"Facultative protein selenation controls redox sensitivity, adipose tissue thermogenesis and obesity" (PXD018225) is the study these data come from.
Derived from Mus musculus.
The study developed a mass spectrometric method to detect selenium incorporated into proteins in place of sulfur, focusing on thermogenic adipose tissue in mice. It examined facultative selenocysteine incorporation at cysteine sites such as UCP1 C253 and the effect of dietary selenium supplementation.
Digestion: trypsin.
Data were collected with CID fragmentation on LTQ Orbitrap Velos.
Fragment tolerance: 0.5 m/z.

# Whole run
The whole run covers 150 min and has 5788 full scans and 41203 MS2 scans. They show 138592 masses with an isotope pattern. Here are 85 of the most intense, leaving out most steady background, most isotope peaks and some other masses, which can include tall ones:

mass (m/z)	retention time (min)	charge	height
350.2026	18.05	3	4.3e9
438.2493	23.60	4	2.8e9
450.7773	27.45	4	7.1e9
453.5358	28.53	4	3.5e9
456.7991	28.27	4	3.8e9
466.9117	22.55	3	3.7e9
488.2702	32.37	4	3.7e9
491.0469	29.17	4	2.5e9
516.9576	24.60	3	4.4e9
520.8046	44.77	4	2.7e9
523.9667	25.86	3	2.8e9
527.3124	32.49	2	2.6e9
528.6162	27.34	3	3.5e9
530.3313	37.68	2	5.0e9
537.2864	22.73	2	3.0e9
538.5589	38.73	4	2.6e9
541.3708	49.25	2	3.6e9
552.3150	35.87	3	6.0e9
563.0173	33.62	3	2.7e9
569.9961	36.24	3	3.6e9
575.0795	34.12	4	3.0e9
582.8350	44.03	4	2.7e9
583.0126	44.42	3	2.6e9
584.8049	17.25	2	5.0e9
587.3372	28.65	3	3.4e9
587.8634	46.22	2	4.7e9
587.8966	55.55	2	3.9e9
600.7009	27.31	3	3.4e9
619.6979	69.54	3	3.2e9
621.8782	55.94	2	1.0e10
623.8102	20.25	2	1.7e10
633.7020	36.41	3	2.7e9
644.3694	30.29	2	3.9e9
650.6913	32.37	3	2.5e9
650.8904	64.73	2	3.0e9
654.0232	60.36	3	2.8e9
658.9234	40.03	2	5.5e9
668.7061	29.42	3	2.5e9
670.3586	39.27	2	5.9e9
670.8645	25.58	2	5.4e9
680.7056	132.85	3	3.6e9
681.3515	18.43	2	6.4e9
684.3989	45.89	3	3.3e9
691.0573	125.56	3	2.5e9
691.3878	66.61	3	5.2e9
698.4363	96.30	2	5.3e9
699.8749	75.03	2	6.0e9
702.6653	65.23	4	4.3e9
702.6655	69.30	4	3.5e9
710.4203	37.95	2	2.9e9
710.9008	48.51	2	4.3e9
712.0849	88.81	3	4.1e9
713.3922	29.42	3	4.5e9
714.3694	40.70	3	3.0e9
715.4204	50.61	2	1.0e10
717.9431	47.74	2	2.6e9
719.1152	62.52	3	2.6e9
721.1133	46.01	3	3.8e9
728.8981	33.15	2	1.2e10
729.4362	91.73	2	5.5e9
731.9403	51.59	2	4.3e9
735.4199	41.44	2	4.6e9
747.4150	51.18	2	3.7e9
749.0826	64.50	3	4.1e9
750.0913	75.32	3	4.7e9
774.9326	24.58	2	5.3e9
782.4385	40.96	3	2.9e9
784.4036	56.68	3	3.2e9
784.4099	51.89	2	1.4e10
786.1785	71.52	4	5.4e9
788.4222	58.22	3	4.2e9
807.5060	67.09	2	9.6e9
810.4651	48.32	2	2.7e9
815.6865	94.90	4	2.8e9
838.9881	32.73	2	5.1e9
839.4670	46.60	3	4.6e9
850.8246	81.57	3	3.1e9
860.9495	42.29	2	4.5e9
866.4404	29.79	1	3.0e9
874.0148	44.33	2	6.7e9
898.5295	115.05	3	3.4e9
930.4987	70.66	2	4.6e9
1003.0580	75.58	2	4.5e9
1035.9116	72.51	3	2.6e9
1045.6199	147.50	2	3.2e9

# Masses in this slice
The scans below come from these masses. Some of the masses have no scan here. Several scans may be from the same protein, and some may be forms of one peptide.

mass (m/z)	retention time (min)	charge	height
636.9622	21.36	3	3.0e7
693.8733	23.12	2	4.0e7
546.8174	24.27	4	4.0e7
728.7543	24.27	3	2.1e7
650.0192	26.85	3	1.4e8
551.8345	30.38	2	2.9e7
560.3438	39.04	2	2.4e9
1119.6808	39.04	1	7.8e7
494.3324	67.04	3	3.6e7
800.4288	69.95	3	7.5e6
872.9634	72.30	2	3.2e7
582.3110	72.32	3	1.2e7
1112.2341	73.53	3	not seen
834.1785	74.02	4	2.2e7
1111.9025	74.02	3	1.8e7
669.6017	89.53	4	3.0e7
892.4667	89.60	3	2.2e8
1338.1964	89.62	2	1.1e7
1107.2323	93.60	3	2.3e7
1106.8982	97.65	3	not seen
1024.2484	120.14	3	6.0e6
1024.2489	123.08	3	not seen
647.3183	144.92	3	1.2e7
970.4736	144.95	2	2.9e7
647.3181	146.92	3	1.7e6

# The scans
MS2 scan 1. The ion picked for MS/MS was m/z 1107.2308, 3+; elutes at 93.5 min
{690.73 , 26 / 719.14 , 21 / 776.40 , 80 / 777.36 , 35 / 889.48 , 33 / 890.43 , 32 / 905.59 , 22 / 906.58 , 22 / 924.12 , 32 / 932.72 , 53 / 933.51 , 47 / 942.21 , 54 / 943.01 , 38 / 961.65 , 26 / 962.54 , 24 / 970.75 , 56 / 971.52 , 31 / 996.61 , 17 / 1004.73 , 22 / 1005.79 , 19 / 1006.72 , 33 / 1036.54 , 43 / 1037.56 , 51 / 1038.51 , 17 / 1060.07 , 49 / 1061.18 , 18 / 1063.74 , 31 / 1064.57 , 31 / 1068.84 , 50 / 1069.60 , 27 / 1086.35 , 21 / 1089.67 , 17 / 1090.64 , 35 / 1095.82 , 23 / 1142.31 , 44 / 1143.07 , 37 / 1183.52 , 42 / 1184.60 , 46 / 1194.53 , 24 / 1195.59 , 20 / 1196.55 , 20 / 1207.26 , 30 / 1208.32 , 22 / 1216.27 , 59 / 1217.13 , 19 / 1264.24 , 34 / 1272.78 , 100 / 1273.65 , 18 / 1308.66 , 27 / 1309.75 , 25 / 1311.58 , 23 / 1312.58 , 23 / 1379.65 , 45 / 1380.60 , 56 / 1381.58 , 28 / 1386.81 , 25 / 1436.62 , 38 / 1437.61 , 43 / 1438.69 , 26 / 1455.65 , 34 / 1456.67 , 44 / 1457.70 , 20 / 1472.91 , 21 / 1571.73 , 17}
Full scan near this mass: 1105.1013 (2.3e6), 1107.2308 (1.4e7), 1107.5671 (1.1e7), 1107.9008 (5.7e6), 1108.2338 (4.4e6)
Assigned peaks: 776.40 y4 | 970.75 y15²⁺ | 942.21 y14²⁺ | 932.72 b17²⁺ | 1068.84 b20²⁺ | 1379.65 b12 | 1142.31 b21²⁺ | 1036.54 y6 | 1183.52 y7 | 1436.62 b25²⁺ or b13 | 777.36 y4+i | 1264.24 y21²⁺ | 1455.65 y10 | 889.48 y5 | 1308.66 b11 | 1309.75 b11+i | 1194.53 b10 | 1311.58 y8 | 1312.58 y8+i | 1004.73 b19²⁺ | 905.59 b7 | 719.14 b13²⁺ | 1195.59 b10+i | 1089.67 y18-H2O²⁺
Proposed peptide: [TMT6plex]-HTGPGILSMANAGPNTN[Deamidated]GSQFFIC[Nethylmaleimide]TAK[TMT6plex] selected as M+1 (low, 50%); else [TMT6plex]-HTGPGILSMAN[Deamidated]AGPNTNGSQFFIC[Nethylmaleimide]TAK[TMT6plex] selected as M+1 (very low, 10%); else [TMT6plex]-HTGPGILSMANAGPN[Deamidated]TNGSQFFIC[Nethylmaleimide]TAK[TMT6plex] selected as M+1 (very low, 5%)

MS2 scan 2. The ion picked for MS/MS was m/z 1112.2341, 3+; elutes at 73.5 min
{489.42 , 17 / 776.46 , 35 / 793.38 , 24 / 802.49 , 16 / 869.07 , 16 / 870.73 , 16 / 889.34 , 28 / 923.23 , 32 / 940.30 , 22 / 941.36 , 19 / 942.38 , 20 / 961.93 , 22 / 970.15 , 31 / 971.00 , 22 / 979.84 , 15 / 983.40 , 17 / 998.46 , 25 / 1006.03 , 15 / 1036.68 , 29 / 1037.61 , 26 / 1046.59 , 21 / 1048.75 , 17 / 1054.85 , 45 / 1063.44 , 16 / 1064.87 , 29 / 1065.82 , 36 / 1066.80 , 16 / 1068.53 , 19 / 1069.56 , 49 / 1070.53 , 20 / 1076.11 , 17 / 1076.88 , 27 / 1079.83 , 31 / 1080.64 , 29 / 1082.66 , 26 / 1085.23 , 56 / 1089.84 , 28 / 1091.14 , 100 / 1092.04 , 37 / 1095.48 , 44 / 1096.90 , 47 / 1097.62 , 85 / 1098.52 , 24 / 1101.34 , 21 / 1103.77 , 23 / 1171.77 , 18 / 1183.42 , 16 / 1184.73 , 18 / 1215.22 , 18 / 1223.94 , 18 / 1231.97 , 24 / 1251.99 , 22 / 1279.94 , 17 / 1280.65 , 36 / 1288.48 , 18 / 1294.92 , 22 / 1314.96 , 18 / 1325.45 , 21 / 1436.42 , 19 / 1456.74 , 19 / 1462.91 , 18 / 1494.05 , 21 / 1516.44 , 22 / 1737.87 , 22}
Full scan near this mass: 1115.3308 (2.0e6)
Assigned peaks: 776.46 y4 | 1036.68 y6 | 889.34 y5 | 1076.88 b20²⁺ | 942.38 y14²⁺ | 1223.94 b22²⁺ | 1063.44 y17²⁺ | 1006.03 y16²⁺
Proposed peptide: [TMT6plex]-HTGP[Oxidation]GILSMANAGPNTN[Deamidated]GSQFFIC[Nethylmaleimide]TAK[TMT6plex] (very low, 20%); else [TMT6plex]-HTGPGILSM[Oxidation]ANAGPNTNGSQFFIC[Nethylmaleimide]TAK[TMT6plex] selected as M+1 (very low, 10%); else [TMT6plex]-HTGPGILSM[Oxidation]ANAGPNTN[Deamidated]GSQFFIC[Nethylmaleimide]TAK[TMT6plex] (very low, 10%)

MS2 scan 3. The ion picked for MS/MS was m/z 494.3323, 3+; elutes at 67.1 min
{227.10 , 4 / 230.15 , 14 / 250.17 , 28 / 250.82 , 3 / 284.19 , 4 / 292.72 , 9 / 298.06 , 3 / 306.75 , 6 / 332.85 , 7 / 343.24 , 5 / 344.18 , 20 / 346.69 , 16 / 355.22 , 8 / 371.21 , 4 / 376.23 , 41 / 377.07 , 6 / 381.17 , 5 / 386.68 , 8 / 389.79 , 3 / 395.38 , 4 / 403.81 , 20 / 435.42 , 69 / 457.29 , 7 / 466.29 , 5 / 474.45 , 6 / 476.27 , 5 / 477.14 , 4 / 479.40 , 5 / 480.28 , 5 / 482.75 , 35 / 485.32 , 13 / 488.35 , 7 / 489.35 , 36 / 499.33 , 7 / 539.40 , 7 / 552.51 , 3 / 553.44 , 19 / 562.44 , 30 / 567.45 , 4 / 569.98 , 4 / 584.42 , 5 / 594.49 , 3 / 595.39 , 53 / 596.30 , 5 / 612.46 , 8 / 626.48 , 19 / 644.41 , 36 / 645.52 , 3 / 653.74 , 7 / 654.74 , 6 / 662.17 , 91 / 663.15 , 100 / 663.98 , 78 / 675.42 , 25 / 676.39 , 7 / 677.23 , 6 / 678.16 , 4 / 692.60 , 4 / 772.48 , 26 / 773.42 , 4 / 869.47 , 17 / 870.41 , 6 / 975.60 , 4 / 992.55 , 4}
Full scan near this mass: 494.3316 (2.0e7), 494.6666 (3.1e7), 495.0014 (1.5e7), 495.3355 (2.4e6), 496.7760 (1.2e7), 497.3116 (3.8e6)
Assigned peaks: 435.42 y5²⁺ | 595.39 b3-NH3 | 376.23 y1 | 489.35 y2 | 250.17 b2²⁺ | 772.48 y4 | 675.42 y3 | 403.81 b5²⁺ | 553.44 b7²⁺ | 869.47 y5 | 346.69 b4-NH3²⁺ or b4-H2O²⁺ | 386.68 y4²⁺ | 612.46 b3 | 355.22 b4²⁺ | 499.33 b2 | 676.39 y3+i | 306.75 b3²⁺ | 377.07 y1+i | 870.41 y5+i | 596.30 b3-NH3+i | 343.24 b1 | 584.42 a3 | 569.98 y7²⁺ | 992.55 b6 | 773.42 y4+i | 975.60 b6-NH3 | 594.49 b3-H2O
Proposed peptide: [TMT6plex]-LRLPPWLK[TMT6plex] (very high, 99%)

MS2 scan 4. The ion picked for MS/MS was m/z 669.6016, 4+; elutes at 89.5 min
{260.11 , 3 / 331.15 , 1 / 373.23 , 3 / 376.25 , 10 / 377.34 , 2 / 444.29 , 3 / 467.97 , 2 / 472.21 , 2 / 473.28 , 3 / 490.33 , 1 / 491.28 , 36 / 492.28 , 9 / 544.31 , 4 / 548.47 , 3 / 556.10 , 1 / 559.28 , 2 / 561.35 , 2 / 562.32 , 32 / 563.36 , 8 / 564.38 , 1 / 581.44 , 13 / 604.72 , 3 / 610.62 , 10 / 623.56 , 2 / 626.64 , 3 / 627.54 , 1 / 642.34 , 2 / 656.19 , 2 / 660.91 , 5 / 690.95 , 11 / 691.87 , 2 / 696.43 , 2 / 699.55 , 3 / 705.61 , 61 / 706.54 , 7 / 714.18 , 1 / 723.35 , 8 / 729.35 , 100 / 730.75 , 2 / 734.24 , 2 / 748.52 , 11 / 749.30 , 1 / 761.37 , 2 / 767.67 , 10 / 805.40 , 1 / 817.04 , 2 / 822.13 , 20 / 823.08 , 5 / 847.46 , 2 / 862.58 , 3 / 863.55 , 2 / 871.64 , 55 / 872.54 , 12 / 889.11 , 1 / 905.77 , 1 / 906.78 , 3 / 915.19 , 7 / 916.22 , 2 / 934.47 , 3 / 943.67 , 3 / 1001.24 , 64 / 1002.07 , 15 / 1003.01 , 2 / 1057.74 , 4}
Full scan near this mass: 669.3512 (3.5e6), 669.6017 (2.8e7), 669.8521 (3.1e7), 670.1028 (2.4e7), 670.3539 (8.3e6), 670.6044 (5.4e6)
Assigned peaks: 1001.24 b16²⁺ | 871.64 b13²⁺ | 491.28 y2 | 562.32 y3 | 822.13 b12²⁺ | 690.95 b10²⁺ | 748.52 b11²⁺ | 376.25 y1 | 492.28 y2+i | 563.36 y3+i | 915.19 b14²⁺ | 1057.74 b17²⁺ | 544.31 y3-H2O | 934.47 y7 | 473.28 y2-H2O | 943.67 b15²⁺ | 377.34 y1+i
Proposed peptide: [TMT6plex]-EFLHNGPDLQDFVSGDLADK[TMT6plex] (very high, 99%)

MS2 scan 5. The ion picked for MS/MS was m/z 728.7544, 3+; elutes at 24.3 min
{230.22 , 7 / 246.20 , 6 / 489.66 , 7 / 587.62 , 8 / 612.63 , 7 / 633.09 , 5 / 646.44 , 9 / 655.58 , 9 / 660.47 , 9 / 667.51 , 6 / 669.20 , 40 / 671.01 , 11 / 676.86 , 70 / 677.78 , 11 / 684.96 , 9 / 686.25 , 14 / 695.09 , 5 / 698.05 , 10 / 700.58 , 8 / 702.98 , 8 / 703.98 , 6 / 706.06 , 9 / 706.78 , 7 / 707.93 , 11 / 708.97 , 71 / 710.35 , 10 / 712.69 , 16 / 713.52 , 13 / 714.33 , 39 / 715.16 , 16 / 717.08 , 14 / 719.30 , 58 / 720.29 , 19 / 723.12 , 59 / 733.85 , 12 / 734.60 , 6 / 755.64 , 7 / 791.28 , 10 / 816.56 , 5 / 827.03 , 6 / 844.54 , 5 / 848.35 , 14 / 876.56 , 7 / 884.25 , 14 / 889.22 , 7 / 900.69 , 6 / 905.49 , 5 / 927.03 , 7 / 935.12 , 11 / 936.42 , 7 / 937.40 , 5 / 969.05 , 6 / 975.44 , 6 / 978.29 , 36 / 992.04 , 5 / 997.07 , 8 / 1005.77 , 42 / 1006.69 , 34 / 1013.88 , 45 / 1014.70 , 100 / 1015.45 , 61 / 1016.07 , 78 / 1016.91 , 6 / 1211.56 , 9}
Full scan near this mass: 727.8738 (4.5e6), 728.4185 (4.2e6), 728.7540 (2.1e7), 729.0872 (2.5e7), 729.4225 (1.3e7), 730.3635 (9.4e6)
Assigned peaks: 723.12 parent-H2O³⁺ | 719.30 b4 | 1005.77 b11²⁺ | 669.20 y7²⁺ | 720.29 b4+i | 848.35 b5 | 884.25 y10²⁺ | 733.85 y8²⁺ | 671.01 b11³⁺ | 791.28 y9²⁺ | 684.96 b7²⁺ | 587.62 y6²⁺ | 827.03 b10²⁺ | 816.56 y5
Proposed peptide: [TMT6plex]-STWDEYK[TMT6plex]GNLK[TMT6plex]R (very high, 99%)

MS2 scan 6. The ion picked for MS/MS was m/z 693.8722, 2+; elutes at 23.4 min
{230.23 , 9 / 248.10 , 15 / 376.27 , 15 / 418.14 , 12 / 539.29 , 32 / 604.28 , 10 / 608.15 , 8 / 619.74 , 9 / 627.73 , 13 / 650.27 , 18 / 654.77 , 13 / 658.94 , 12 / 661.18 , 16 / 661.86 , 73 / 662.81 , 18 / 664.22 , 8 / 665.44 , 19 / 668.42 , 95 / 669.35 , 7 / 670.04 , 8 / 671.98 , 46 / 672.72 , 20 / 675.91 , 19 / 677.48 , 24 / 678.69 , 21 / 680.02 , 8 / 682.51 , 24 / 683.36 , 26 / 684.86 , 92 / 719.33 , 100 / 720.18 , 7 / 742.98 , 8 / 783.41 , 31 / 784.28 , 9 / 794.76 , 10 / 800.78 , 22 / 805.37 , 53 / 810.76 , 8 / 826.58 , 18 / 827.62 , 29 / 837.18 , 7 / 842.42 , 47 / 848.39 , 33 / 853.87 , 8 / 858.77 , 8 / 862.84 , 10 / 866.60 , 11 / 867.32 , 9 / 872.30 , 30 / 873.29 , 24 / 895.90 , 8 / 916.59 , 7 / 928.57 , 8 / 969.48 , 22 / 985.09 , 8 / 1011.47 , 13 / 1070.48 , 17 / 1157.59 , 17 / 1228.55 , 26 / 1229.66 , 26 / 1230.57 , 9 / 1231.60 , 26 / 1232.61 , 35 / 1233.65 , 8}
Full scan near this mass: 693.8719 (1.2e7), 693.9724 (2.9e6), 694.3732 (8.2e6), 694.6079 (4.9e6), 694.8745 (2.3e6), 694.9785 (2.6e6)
Assigned peaks: 719.33 b4 | 668.42 y3 | 684.86 parent-H2O²⁺ | 848.39 b5 | 539.29 y2 | 783.41 y4 | 969.48 y5 | 1070.48 y6 | 376.27 y1 | 1011.47 b6 | 418.14 b2 | 604.28 b3 | 784.28 y4+i | 669.35 y3+i | 720.18 b4+i
Proposed peptide: [TMT6plex]-STWDEYK[TMT6plex] (very high, 99%)

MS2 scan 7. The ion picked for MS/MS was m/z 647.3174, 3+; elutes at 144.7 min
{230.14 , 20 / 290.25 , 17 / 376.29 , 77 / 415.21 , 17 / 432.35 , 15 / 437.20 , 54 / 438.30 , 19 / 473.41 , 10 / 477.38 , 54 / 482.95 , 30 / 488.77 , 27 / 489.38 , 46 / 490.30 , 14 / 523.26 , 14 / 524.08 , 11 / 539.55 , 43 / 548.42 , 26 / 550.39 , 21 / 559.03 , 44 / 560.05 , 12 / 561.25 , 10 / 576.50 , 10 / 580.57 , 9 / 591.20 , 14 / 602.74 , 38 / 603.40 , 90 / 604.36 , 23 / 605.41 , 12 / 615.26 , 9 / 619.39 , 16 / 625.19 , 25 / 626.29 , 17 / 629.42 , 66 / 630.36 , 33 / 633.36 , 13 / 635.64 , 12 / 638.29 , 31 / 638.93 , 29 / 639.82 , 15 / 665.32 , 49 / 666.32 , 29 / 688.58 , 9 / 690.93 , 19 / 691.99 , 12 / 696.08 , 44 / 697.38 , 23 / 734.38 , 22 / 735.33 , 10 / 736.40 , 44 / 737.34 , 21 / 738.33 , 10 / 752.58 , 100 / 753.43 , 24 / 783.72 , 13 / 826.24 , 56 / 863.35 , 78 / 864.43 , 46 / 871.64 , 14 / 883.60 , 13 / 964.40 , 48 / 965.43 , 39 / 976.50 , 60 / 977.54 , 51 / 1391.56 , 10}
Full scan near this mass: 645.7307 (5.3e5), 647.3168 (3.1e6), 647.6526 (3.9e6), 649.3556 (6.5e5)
Assigned peaks: 752.58 b10²⁺ | 863.35 b5 | 629.42 b8-H2O²⁺ | 976.50 b6 | 826.24 b11²⁺ | 437.20 y3 | 665.32 y5 | 964.40 y7 | 864.43 b5+i | 696.08 b9²⁺ | 736.40 y6 | 539.55 y8²⁺ | 602.74 b7²⁺ | 638.29 b8²⁺ | 482.95 y7²⁺ | 488.77 b6²⁺ | 734.38 b4 | 550.39 y4 | 737.34 y6+i | 438.30 y3+i | 290.25 y2 | 432.35 b5²⁺ | 883.60 b12²⁺ | 735.33 b4+i
Proposed peptide: [TMT6plex]-VEFEELC[Nethylmaleimide]ADLFDR (very high, 99%)

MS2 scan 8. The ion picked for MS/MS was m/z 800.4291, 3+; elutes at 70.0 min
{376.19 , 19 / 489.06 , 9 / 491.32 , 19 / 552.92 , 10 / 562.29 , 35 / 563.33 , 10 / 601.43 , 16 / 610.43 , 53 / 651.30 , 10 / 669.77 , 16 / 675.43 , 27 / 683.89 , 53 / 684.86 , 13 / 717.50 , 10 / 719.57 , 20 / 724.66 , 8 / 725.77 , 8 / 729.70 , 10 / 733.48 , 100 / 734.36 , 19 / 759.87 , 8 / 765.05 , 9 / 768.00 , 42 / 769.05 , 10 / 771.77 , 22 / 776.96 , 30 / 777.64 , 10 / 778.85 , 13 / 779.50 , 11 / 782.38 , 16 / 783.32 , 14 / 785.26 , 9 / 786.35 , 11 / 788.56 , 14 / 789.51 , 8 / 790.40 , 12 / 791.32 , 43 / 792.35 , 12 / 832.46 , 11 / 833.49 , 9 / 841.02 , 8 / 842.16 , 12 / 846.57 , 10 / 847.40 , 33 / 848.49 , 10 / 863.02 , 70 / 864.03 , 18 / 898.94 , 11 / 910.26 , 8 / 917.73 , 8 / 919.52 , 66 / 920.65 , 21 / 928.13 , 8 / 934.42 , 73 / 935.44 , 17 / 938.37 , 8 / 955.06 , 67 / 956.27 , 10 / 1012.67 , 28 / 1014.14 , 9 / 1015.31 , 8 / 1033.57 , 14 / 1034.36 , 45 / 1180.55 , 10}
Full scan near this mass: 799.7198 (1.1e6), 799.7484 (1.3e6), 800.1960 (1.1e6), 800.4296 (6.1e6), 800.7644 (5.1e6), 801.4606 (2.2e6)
Relative to scan 4, the neutral mass is about 276.11 Da lighter. Shared peaks include that scan's y1, y2, y3 and y7. Moved by the same mass, divided by the ion's charge: scan 4's b10²⁺ to 552.92 (b8²⁺ here), b11²⁺ to 610.43 (b9²⁺ here), b12²⁺ to 683.89 (b10²⁺ here), b13²⁺ to 733.48 (b11²⁺ here), b14²⁺ to 776.96 (b12²⁺ here).
Assigned peaks: 733.48 b11²⁺ | 934.42 y7 | 863.02 b14²⁺ | 955.06 b16²⁺ | 919.52 b15²⁺ | 683.89 b10²⁺ | 610.43 b9²⁺ | 768.00 b12-H2O²⁺ | 562.29 y3 | 847.40 y6 | 776.96 b12²⁺ | 1012.67 b17²⁺ | 675.43 y4 | 491.32 y2 | 376.19 y1 | 935.44 y7+i | 601.43 b9-H2O²⁺ | 1033.57 y8 | 790.40 y5 | 552.92 b8²⁺ | 848.49 y6+i | 651.30 b4 | 563.33 y3+i | 1180.55 y9 | 759.87 y12-H2O²⁺
Proposed peptide: [TMT6plex]-LHNGPDLQDFVSGDLADK[TMT6plex] (very high, 99%)

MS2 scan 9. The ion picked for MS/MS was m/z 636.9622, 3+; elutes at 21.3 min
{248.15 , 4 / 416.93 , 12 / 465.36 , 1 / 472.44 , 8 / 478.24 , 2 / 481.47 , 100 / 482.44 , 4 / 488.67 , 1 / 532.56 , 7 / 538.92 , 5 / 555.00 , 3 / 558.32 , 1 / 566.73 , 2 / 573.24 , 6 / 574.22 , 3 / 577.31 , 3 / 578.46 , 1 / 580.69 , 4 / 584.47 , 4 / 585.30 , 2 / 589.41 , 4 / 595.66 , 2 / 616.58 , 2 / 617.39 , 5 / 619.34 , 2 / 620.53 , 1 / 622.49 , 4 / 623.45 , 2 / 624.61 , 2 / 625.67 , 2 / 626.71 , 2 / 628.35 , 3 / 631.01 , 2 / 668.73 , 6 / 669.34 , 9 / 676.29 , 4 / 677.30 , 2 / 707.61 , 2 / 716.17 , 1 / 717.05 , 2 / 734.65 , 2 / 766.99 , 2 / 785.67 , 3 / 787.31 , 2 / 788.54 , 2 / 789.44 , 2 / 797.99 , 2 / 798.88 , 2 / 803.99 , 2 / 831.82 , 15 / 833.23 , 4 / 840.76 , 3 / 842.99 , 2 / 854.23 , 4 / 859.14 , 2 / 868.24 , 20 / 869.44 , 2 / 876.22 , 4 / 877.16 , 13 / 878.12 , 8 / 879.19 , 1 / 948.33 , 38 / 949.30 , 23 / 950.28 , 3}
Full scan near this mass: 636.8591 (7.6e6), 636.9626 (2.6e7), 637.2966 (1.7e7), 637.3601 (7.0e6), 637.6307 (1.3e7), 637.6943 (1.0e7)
Assigned peaks: 481.47 y8²⁺ | 948.33 b5 | 949.30 b5+i | 868.24 b12²⁺ | 416.93 y7²⁺ | 573.24 b2 | 668.73 y11²⁺ | 617.39 b7²⁺ | 833.23 b4 | 577.31 y5 | 574.22 b2+i | 478.24 y4 | 578.46 y5+i
Proposed peptide: [TMT6plex]-C[Nethylmaleimide]DMEDERVVSSER (very high, 99%)

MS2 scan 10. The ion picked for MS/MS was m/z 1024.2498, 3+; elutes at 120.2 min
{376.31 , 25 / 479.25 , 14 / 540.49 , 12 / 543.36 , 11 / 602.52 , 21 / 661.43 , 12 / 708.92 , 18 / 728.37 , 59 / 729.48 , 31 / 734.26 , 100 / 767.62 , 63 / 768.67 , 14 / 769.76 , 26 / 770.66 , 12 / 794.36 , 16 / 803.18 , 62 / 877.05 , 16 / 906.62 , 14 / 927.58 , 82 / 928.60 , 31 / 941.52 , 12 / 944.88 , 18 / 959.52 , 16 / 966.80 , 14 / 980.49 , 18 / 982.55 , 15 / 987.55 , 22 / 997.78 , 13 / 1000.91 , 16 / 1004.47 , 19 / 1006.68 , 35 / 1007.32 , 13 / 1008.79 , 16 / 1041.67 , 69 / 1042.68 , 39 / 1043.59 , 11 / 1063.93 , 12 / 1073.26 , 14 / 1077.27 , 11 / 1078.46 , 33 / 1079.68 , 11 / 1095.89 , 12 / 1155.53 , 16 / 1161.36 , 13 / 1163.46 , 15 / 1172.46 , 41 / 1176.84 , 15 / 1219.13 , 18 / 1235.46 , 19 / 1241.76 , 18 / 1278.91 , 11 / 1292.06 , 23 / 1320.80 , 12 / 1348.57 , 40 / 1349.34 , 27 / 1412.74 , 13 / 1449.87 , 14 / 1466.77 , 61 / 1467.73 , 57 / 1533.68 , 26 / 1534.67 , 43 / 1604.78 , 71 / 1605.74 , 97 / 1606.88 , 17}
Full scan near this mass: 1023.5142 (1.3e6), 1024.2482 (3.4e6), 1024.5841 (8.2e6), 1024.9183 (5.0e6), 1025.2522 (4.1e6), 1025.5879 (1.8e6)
Assigned peaks: 734.26 y11²⁺ | 927.58 y6 | 1604.78 b14 | 1041.67 y7 | 767.62 b13²⁺ | 803.18 b14²⁺ | 1466.77 y11 | 728.37 b5 | 1467.73 y11+i | 1172.46 y20²⁺ | 1348.57 b24²⁺ | 1042.68 y7+i | 1006.68 b18-H2O²⁺ | 1078.46 b9 | 928.60 y6+i | 729.48 b5+i | 1533.68 b13 | 769.76 y12²⁺ | 376.31 y1 | 1292.06 b23²⁺ | 602.52 y3 | 1235.46 b22²⁺ | 708.92 b12-H2O²⁺ | 1241.76 y9 | 1176.84 b21-H2O²⁺ | 906.62 b16-H2O²⁺ | 1449.87 y11-NH3
Proposed peptide: [TMT6plex]-Q[Deamidated]QGPSPPGVQLDVAPQSLNPEVLLK[TMT6plex] (low, 45%); else [TMT6plex]-QQ[Deamidated]GPSPPGVQLDVAPQSLNPEVLLK[TMT6plex] (very low, 25%); else [TMT6plex]-QQGPSPPGVQ[Deamidated]LDVAPQSLNPEVLLK[TMT6plex] (very low, 10%)

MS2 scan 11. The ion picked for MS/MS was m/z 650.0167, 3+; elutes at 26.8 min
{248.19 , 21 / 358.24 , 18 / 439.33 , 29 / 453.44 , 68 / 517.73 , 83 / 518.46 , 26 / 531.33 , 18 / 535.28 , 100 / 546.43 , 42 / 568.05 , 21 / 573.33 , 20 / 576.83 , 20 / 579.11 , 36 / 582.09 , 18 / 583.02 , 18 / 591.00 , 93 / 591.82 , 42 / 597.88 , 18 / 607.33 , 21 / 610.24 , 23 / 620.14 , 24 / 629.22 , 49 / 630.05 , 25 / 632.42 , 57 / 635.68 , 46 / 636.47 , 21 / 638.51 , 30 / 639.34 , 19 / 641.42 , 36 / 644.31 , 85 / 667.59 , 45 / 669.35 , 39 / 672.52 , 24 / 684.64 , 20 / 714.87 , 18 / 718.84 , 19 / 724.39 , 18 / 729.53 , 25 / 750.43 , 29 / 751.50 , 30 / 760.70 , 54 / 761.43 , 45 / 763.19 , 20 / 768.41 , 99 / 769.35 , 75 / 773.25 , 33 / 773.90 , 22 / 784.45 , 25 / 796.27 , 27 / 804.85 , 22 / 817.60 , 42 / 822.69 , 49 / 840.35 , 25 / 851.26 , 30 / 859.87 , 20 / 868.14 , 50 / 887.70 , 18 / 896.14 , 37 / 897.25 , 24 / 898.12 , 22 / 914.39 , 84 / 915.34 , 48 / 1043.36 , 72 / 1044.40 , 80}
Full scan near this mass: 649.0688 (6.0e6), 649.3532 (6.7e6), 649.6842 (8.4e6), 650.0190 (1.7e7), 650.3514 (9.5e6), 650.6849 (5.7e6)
Assigned peaks: 768.41 b5 | 591.00 y9²⁺ | 644.31 parent-H2O³⁺ | 914.39 y7 | 517.73 b7²⁺ | 1043.36 y8 | 453.44 b6²⁺ | 915.34 y7+i | 667.59 b10²⁺ | 546.43 b8²⁺ | 669.35 b4 | 750.43 b5-H2O | 796.27 y13²⁺ | 729.53 y5 | 840.35 y6-NH3 | 610.24 b9²⁺ | 724.39 b11²⁺ | 358.24 b1 | 887.70 b13²⁺ | 714.87 b11-H2O²⁺
Proposed peptide: [TMT6plex]-QPITVHEGQNIC[Nethylmaleimide]VR (very high, 99%)

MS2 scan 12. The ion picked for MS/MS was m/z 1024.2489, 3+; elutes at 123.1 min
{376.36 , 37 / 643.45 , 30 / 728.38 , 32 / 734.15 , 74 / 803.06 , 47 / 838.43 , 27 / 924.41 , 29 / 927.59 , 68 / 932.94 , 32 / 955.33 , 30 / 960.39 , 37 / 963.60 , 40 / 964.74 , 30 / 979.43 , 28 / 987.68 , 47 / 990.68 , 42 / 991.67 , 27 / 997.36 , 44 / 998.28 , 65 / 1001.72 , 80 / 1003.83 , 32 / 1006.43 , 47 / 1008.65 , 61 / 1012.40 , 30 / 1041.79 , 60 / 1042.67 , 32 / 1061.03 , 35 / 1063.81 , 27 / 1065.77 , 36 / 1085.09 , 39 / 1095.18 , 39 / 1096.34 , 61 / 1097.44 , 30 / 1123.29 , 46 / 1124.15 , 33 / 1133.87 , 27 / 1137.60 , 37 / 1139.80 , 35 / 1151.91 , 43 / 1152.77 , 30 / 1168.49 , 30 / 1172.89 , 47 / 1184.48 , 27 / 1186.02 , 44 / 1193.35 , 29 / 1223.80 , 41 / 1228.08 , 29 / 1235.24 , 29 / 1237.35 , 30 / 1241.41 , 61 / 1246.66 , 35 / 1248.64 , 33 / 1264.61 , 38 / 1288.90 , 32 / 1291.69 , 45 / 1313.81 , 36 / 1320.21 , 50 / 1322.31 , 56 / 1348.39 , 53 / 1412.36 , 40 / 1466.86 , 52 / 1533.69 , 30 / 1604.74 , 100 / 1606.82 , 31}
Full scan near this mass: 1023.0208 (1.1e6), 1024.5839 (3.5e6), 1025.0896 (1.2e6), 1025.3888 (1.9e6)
Assigned peaks: 1604.74 b14 | 927.59 y6 | 1041.79 y7 | 1348.39 b24²⁺ | 1466.86 y11 | 803.06 b14²⁺ | 1291.69 b23²⁺ | 997.36 y16²⁺ | 1186.02 b21²⁺ | 1264.61 y22²⁺ | 376.36 y1 | 728.38 b5 | 932.94 y15²⁺ | 1042.67 y7+i | 1533.69 b13 | 1235.24 b22²⁺ | 924.41 y15-H2O²⁺ or y15-NH3²⁺ | 979.43 b8 | 1063.81 b19-H2O²⁺
Proposed peptide: [TMT6plex]-Q[Deamidated]QGPSPPGVQLDVAPQSLNPEVLLK[TMT6plex] (moderate, 80%); else [TMT6plex]-QQ[Deamidated]GPSPPGVQLDVAPQSLNPEVLLK[TMT6plex] (very low, 15%)

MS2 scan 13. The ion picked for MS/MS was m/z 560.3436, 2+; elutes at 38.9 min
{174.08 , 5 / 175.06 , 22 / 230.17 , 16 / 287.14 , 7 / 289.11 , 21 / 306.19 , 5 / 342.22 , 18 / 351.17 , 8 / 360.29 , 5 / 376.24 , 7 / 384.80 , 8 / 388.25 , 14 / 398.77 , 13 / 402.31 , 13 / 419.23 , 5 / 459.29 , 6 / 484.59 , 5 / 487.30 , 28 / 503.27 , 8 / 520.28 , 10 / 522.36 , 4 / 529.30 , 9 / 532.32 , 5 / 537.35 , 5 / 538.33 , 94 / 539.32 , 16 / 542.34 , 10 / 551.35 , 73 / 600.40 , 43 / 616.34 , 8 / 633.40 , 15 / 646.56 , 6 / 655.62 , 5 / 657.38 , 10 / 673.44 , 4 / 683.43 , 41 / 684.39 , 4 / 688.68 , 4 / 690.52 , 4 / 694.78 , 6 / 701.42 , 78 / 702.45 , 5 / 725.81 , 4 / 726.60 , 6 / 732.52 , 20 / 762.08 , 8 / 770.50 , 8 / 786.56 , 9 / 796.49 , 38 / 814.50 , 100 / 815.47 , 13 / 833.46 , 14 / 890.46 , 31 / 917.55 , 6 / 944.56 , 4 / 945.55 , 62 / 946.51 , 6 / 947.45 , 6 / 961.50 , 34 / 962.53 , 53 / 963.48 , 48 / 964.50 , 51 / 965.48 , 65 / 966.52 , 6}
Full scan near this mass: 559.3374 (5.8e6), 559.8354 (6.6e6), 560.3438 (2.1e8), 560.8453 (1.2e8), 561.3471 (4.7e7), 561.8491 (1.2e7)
Assigned peaks: 814.50 b6 | 701.42 b5 | 551.35 parent-H2O²⁺ | 945.55 b7 | 600.40 b4 | 683.43 b5-H2O | 796.49 b6-H2O | 487.30 b3 | 175.06 y1 | 289.11 y2-NH3 | 732.52 y6 | 633.40 y5 | 833.46 y7 | 388.25 b2 | 520.28 y4 | 786.56 a6 | 616.34 y5-NH3 | 503.27 y4-NH3 | 287.14 b1 | 946.51 b7+i | 459.29 a3 | 917.55 a7 | 360.29 a2 | 306.19 y2 | 702.45 b5+i | 419.23 y3 | 684.39 b5-H2O+i | 673.44 a5
Proposed peptide: [TMT6plex]-GTVLTLMR (very high, 99%)

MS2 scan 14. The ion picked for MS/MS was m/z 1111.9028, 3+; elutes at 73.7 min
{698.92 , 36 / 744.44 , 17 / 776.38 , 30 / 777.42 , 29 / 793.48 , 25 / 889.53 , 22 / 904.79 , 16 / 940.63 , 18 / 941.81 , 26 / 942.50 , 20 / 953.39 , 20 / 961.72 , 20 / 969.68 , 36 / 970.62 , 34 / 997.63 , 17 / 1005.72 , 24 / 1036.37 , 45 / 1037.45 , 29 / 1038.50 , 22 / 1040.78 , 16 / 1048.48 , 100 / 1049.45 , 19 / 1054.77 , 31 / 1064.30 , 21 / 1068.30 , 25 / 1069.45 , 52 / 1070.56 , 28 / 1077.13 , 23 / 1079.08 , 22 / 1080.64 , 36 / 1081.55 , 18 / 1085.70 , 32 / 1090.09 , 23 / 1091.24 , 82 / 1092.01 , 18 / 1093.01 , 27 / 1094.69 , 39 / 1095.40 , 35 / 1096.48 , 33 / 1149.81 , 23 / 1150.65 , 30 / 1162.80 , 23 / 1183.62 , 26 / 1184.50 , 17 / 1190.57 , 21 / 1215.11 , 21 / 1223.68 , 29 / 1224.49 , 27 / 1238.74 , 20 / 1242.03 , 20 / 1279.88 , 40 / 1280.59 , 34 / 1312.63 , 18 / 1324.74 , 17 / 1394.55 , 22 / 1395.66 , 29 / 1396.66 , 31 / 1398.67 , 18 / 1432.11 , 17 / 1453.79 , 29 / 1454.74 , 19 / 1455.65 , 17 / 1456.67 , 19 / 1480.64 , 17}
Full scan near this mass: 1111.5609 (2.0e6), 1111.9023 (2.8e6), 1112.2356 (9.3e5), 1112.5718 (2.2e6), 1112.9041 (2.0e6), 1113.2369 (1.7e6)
Assigned peaks: 1036.37 y6 | 1279.88 b23²⁺ | 776.38 y4 | 1395.66 b12 | 1037.45 y6+i | 1183.62 y7 | 941.81 y14²⁺ | 1005.72 y16²⁺ | 1149.81 b21²⁺ | 889.53 y5 | 1215.11 y20²⁺ | 1398.67 y9 | 1184.50 y7+i | 1324.74 b11
Proposed peptide: [TMT6plex]-HTGPGILSM[Oxidation]ANAGPNTNGSQFFIC[Nethylmaleimide]TAK[TMT6plex] (high, 90%)

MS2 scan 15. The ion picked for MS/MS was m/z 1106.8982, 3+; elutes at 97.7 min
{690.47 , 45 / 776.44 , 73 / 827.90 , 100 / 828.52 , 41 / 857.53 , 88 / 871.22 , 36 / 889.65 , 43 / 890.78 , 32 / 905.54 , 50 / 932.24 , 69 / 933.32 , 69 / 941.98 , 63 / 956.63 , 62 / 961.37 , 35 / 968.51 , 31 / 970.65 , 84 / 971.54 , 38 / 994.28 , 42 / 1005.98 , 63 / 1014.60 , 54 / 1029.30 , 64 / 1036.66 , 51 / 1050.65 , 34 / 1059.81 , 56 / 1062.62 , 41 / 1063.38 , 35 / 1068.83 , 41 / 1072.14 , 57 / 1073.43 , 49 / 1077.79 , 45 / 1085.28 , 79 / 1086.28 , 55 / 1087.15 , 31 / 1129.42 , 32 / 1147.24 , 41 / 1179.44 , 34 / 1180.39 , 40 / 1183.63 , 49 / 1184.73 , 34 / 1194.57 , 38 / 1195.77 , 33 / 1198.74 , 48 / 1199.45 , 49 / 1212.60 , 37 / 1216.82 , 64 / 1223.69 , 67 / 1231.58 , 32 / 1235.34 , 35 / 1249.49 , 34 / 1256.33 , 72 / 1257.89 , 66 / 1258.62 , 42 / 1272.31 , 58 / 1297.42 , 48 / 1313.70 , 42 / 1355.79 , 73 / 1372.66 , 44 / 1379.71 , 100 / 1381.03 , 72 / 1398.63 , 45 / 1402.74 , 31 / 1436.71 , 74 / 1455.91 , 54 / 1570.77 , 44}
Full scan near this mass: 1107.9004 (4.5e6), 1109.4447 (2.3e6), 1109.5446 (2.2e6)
Compared with scan 14, the neutral mass is about 15.01 Da lighter. Recurring here: scan 14's y4, y5, y6, y7, y9, y14²⁺ and y16²⁺. Moved by the same mass, divided by the ion's charge: that scan's b23²⁺ to 1272.31.
Assigned peaks: 1379.71 b12 | 970.65 y15²⁺ | 1436.71 b13 or b25²⁺ | 776.44 y4 | 941.98 y14²⁺ | 1005.98 y16²⁺ | 1272.31 b23²⁺ | 1455.91 y10 | 1036.66 y6 | 905.54 b7 | 1183.63 y7 | 1398.63 y9 | 1570.77 y11 | 889.65 y5 | 1068.83 b20²⁺ | 1194.57 b10 | 1184.73 y7+i | 1195.77 b10+i
Proposed peptide: [TMT6plex]-HTGPGILSMANAGPNTN[Deamidated]GSQFFIC[Nethylmaleimide]TAK[TMT6plex] (moderate, 80%)

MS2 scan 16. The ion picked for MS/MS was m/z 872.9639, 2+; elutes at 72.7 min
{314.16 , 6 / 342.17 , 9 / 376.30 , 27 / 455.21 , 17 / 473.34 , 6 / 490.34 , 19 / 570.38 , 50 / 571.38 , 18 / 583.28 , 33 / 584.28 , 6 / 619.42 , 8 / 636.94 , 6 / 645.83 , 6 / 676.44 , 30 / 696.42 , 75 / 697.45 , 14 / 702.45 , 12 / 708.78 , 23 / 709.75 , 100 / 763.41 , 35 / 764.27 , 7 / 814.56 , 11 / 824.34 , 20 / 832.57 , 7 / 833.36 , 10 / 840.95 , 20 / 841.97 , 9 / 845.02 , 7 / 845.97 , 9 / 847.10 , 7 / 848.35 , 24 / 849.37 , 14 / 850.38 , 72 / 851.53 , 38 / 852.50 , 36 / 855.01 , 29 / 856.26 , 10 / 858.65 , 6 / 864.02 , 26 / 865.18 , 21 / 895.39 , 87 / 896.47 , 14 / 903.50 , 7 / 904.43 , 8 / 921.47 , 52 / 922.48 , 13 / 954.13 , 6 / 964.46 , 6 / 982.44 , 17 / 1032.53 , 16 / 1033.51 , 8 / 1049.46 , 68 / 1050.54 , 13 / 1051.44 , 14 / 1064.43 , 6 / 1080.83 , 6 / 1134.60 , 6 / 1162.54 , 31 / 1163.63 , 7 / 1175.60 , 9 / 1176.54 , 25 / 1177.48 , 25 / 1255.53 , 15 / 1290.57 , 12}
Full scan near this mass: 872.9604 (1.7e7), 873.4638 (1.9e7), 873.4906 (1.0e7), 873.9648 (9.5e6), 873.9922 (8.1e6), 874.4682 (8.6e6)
Assigned peaks: 895.39 b7 | 696.42 b5 | 850.38 y6 | 1049.46 y8 | 921.47 y7 | 851.53 y6+i | 763.41 y5 | 583.28 b4 | 1162.54 y9 | 676.44 y4 | 376.30 y1 | 864.02 parent-H2O²⁺ | 824.34 b6 | 490.34 y2 | 982.44 b8 | 455.21 b3 | 1032.53 y8-NH3 | 1255.53 b11 | 896.47 b7+i | 697.45 b5+i | 1051.44 b9-H2O | 1050.54 y8+i | 922.48 y7+i | 702.45 y11²⁺ | 1290.57 y10 | 833.36 y6-NH3 | 342.17 b2 | 619.42 y3 | 1033.51 y8-NH3+i | 904.43 y7-NH3 | 832.57 y6-H2O | 764.27 y5+i | 1163.63 y9+i | 903.50 y7-H2O | 645.83 y10²⁺ | 314.16 a2 | 584.28 b4+i | 473.34 y2-NH3 | 964.46 b8-H2O | 636.94 y10-H2O²⁺
Proposed peptide: C[Nethylmaleimide]LLQIQASSGENK[TMT6plex] (very high, 99%)

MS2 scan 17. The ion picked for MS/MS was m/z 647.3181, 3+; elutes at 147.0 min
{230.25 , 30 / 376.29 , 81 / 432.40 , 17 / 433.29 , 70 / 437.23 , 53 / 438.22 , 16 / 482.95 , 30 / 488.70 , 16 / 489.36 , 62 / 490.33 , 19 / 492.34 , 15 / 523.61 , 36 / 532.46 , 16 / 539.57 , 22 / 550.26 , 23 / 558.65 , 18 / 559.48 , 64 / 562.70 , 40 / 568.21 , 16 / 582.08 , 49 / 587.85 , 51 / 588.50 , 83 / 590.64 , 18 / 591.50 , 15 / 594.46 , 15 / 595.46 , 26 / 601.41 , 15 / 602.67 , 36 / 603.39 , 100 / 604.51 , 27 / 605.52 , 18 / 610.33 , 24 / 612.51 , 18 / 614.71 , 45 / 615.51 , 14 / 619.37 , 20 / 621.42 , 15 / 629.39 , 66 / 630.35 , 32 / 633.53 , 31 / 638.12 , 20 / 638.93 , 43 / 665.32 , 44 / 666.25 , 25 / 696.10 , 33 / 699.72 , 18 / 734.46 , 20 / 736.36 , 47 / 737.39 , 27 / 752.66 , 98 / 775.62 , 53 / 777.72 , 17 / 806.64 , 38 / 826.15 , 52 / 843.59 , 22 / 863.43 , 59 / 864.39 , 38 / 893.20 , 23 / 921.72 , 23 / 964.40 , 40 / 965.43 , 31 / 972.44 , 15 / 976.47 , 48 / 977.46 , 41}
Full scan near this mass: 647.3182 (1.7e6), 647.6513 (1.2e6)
The same precursor as scan 7, but 2 min later. The peaks in common include scan 7's b11²⁺, y3, y4, y5, y6, y7, y7²⁺ and y8²⁺.
Assigned peaks: 752.66 b10²⁺ | 863.43 b5 | 437.23 y3 | 826.15 b11²⁺ | 976.47 b6 | 736.36 y6 | 665.32 y5 | 964.40 y7 | 864.39 b5+i | 806.64 y12²⁺ | 602.67 b7²⁺ | 696.10 b9²⁺ | 965.43 y7+i | 482.95 y7²⁺ | 737.39 y6+i | 666.25 y5+i | 550.26 y4 | 539.57 y8²⁺ | 734.46 b4 | 438.22 y3+i | 488.70 b6²⁺
Proposed peptide: [TMT6plex]-VEFEELC[Nethylmaleimide]ADLFDR (very high, 99%)

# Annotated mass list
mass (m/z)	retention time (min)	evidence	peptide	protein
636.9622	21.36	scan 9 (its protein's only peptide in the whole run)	[TMT6plex]-C[Nethylmaleimide]DMEDERVVSSER	Rab3a (rests on one peptide)
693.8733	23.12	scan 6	[TMT6plex]-STWDEYK[TMT6plex]	Lias
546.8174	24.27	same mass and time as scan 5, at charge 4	[TMT6plex]-STWDEYK[TMT6plex]GNLK[TMT6plex]R	Lias
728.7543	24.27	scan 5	[TMT6plex]-STWDEYK[TMT6plex]GNLK[TMT6plex]R	Lias
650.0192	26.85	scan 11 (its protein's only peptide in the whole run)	[TMT6plex]-QPITVHEGQNIC[Nethylmaleimide]VR	Prmt5 (rests on one peptide)
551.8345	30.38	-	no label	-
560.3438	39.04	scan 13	[TMT6plex]-GTVLTLMR	Slc25a20
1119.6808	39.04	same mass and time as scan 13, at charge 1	[TMT6plex]-GTVLTLMR	Slc25a20
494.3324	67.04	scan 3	[TMT6plex]-LRLPPWLK[TMT6plex]	Lias
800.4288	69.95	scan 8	[TMT6plex]-LHNGPDLQDFVSGDLADK[TMT6plex]	Lias
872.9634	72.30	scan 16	C[Nethylmaleimide]LLQIQASSGENK[TMT6plex]	Slc25a20
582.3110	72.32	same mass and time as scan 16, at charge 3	C[Nethylmaleimide]LLQIQASSGENK[TMT6plex]	Slc25a20
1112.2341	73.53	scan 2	[TMT6plex]-HTGP[Oxidation]GILSMANAGPNTN[Deamidated]GSQFFIC[Nethylmaleimide]TAK[TMT6plex] (only a guess)	Ppia, if the peptide is right
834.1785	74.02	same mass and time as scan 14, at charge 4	[TMT6plex]-HTGPGILSM[Oxidation]ANAGPNTNGSQFFIC[Nethylmaleimide]TAK[TMT6plex]	Ppia
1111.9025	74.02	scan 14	[TMT6plex]-HTGPGILSM[Oxidation]ANAGPNTNGSQFFIC[Nethylmaleimide]TAK[TMT6plex]	Ppia
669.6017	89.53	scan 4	[TMT6plex]-EFLHNGPDLQDFVSGDLADK[TMT6plex]	Lias
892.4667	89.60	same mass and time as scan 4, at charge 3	[TMT6plex]-EFLHNGPDLQDFVSGDLADK[TMT6plex]	Lias
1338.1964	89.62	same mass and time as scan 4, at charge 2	[TMT6plex]-EFLHNGPDLQDFVSGDLADK[TMT6plex]	Lias
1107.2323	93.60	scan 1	[TMT6plex]-HTGPGILSMANAGPNTN[Deamidated]GSQFFIC[Nethylmaleimide]TAK[TMT6plex] selected as M+1 (uncertain)	Ppia, if the peptide is right
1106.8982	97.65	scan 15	[TMT6plex]-HTGPGILSMANAGPNTN[Deamidated]GSQFFIC[Nethylmaleimide]TAK[TMT6plex] (uncertain)	Ppia, if the peptide is right
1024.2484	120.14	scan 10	[TMT6plex]-Q[Deamidated]QGPSPPGVQLDVAPQSLNPEVLLK[TMT6plex] (only a guess)	Bcl2l13, if the peptide is right
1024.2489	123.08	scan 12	[TMT6plex]-Q[Deamidated]QGPSPPGVQLDVAPQSLNPEVLLK[TMT6plex] (site uncertain)	Bcl2l13
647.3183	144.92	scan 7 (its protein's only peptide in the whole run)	[TMT6plex]-VEFEELC[Nethylmaleimide]ADLFDR	Hyou1 (rests on one peptide)
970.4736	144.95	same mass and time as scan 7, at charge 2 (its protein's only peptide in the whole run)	[TMT6plex]-VEFEELC[Nethylmaleimide]ADLFDR	Hyou1 (rests on one peptide)
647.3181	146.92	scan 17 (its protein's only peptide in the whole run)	[TMT6plex]-VEFEELC[Nethylmaleimide]ADLFDR	Hyou1 (rests on one peptide)

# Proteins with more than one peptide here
- Scans 3, 4, 5, 6 and 8: 5 peptides of Lipoyl synthase, mitochondrial (Lias, Q99M04). These scans cover residues 36-67 and 73-80 of its 373 residues.
- Scans 13 and 16: 2 peptides of Mitochondrial carnitine/acylcarnitine carrier protein (Slc25a20, Q9Z2Z6). These scans cover residues 136-148 and 171-178 of its 301 residues.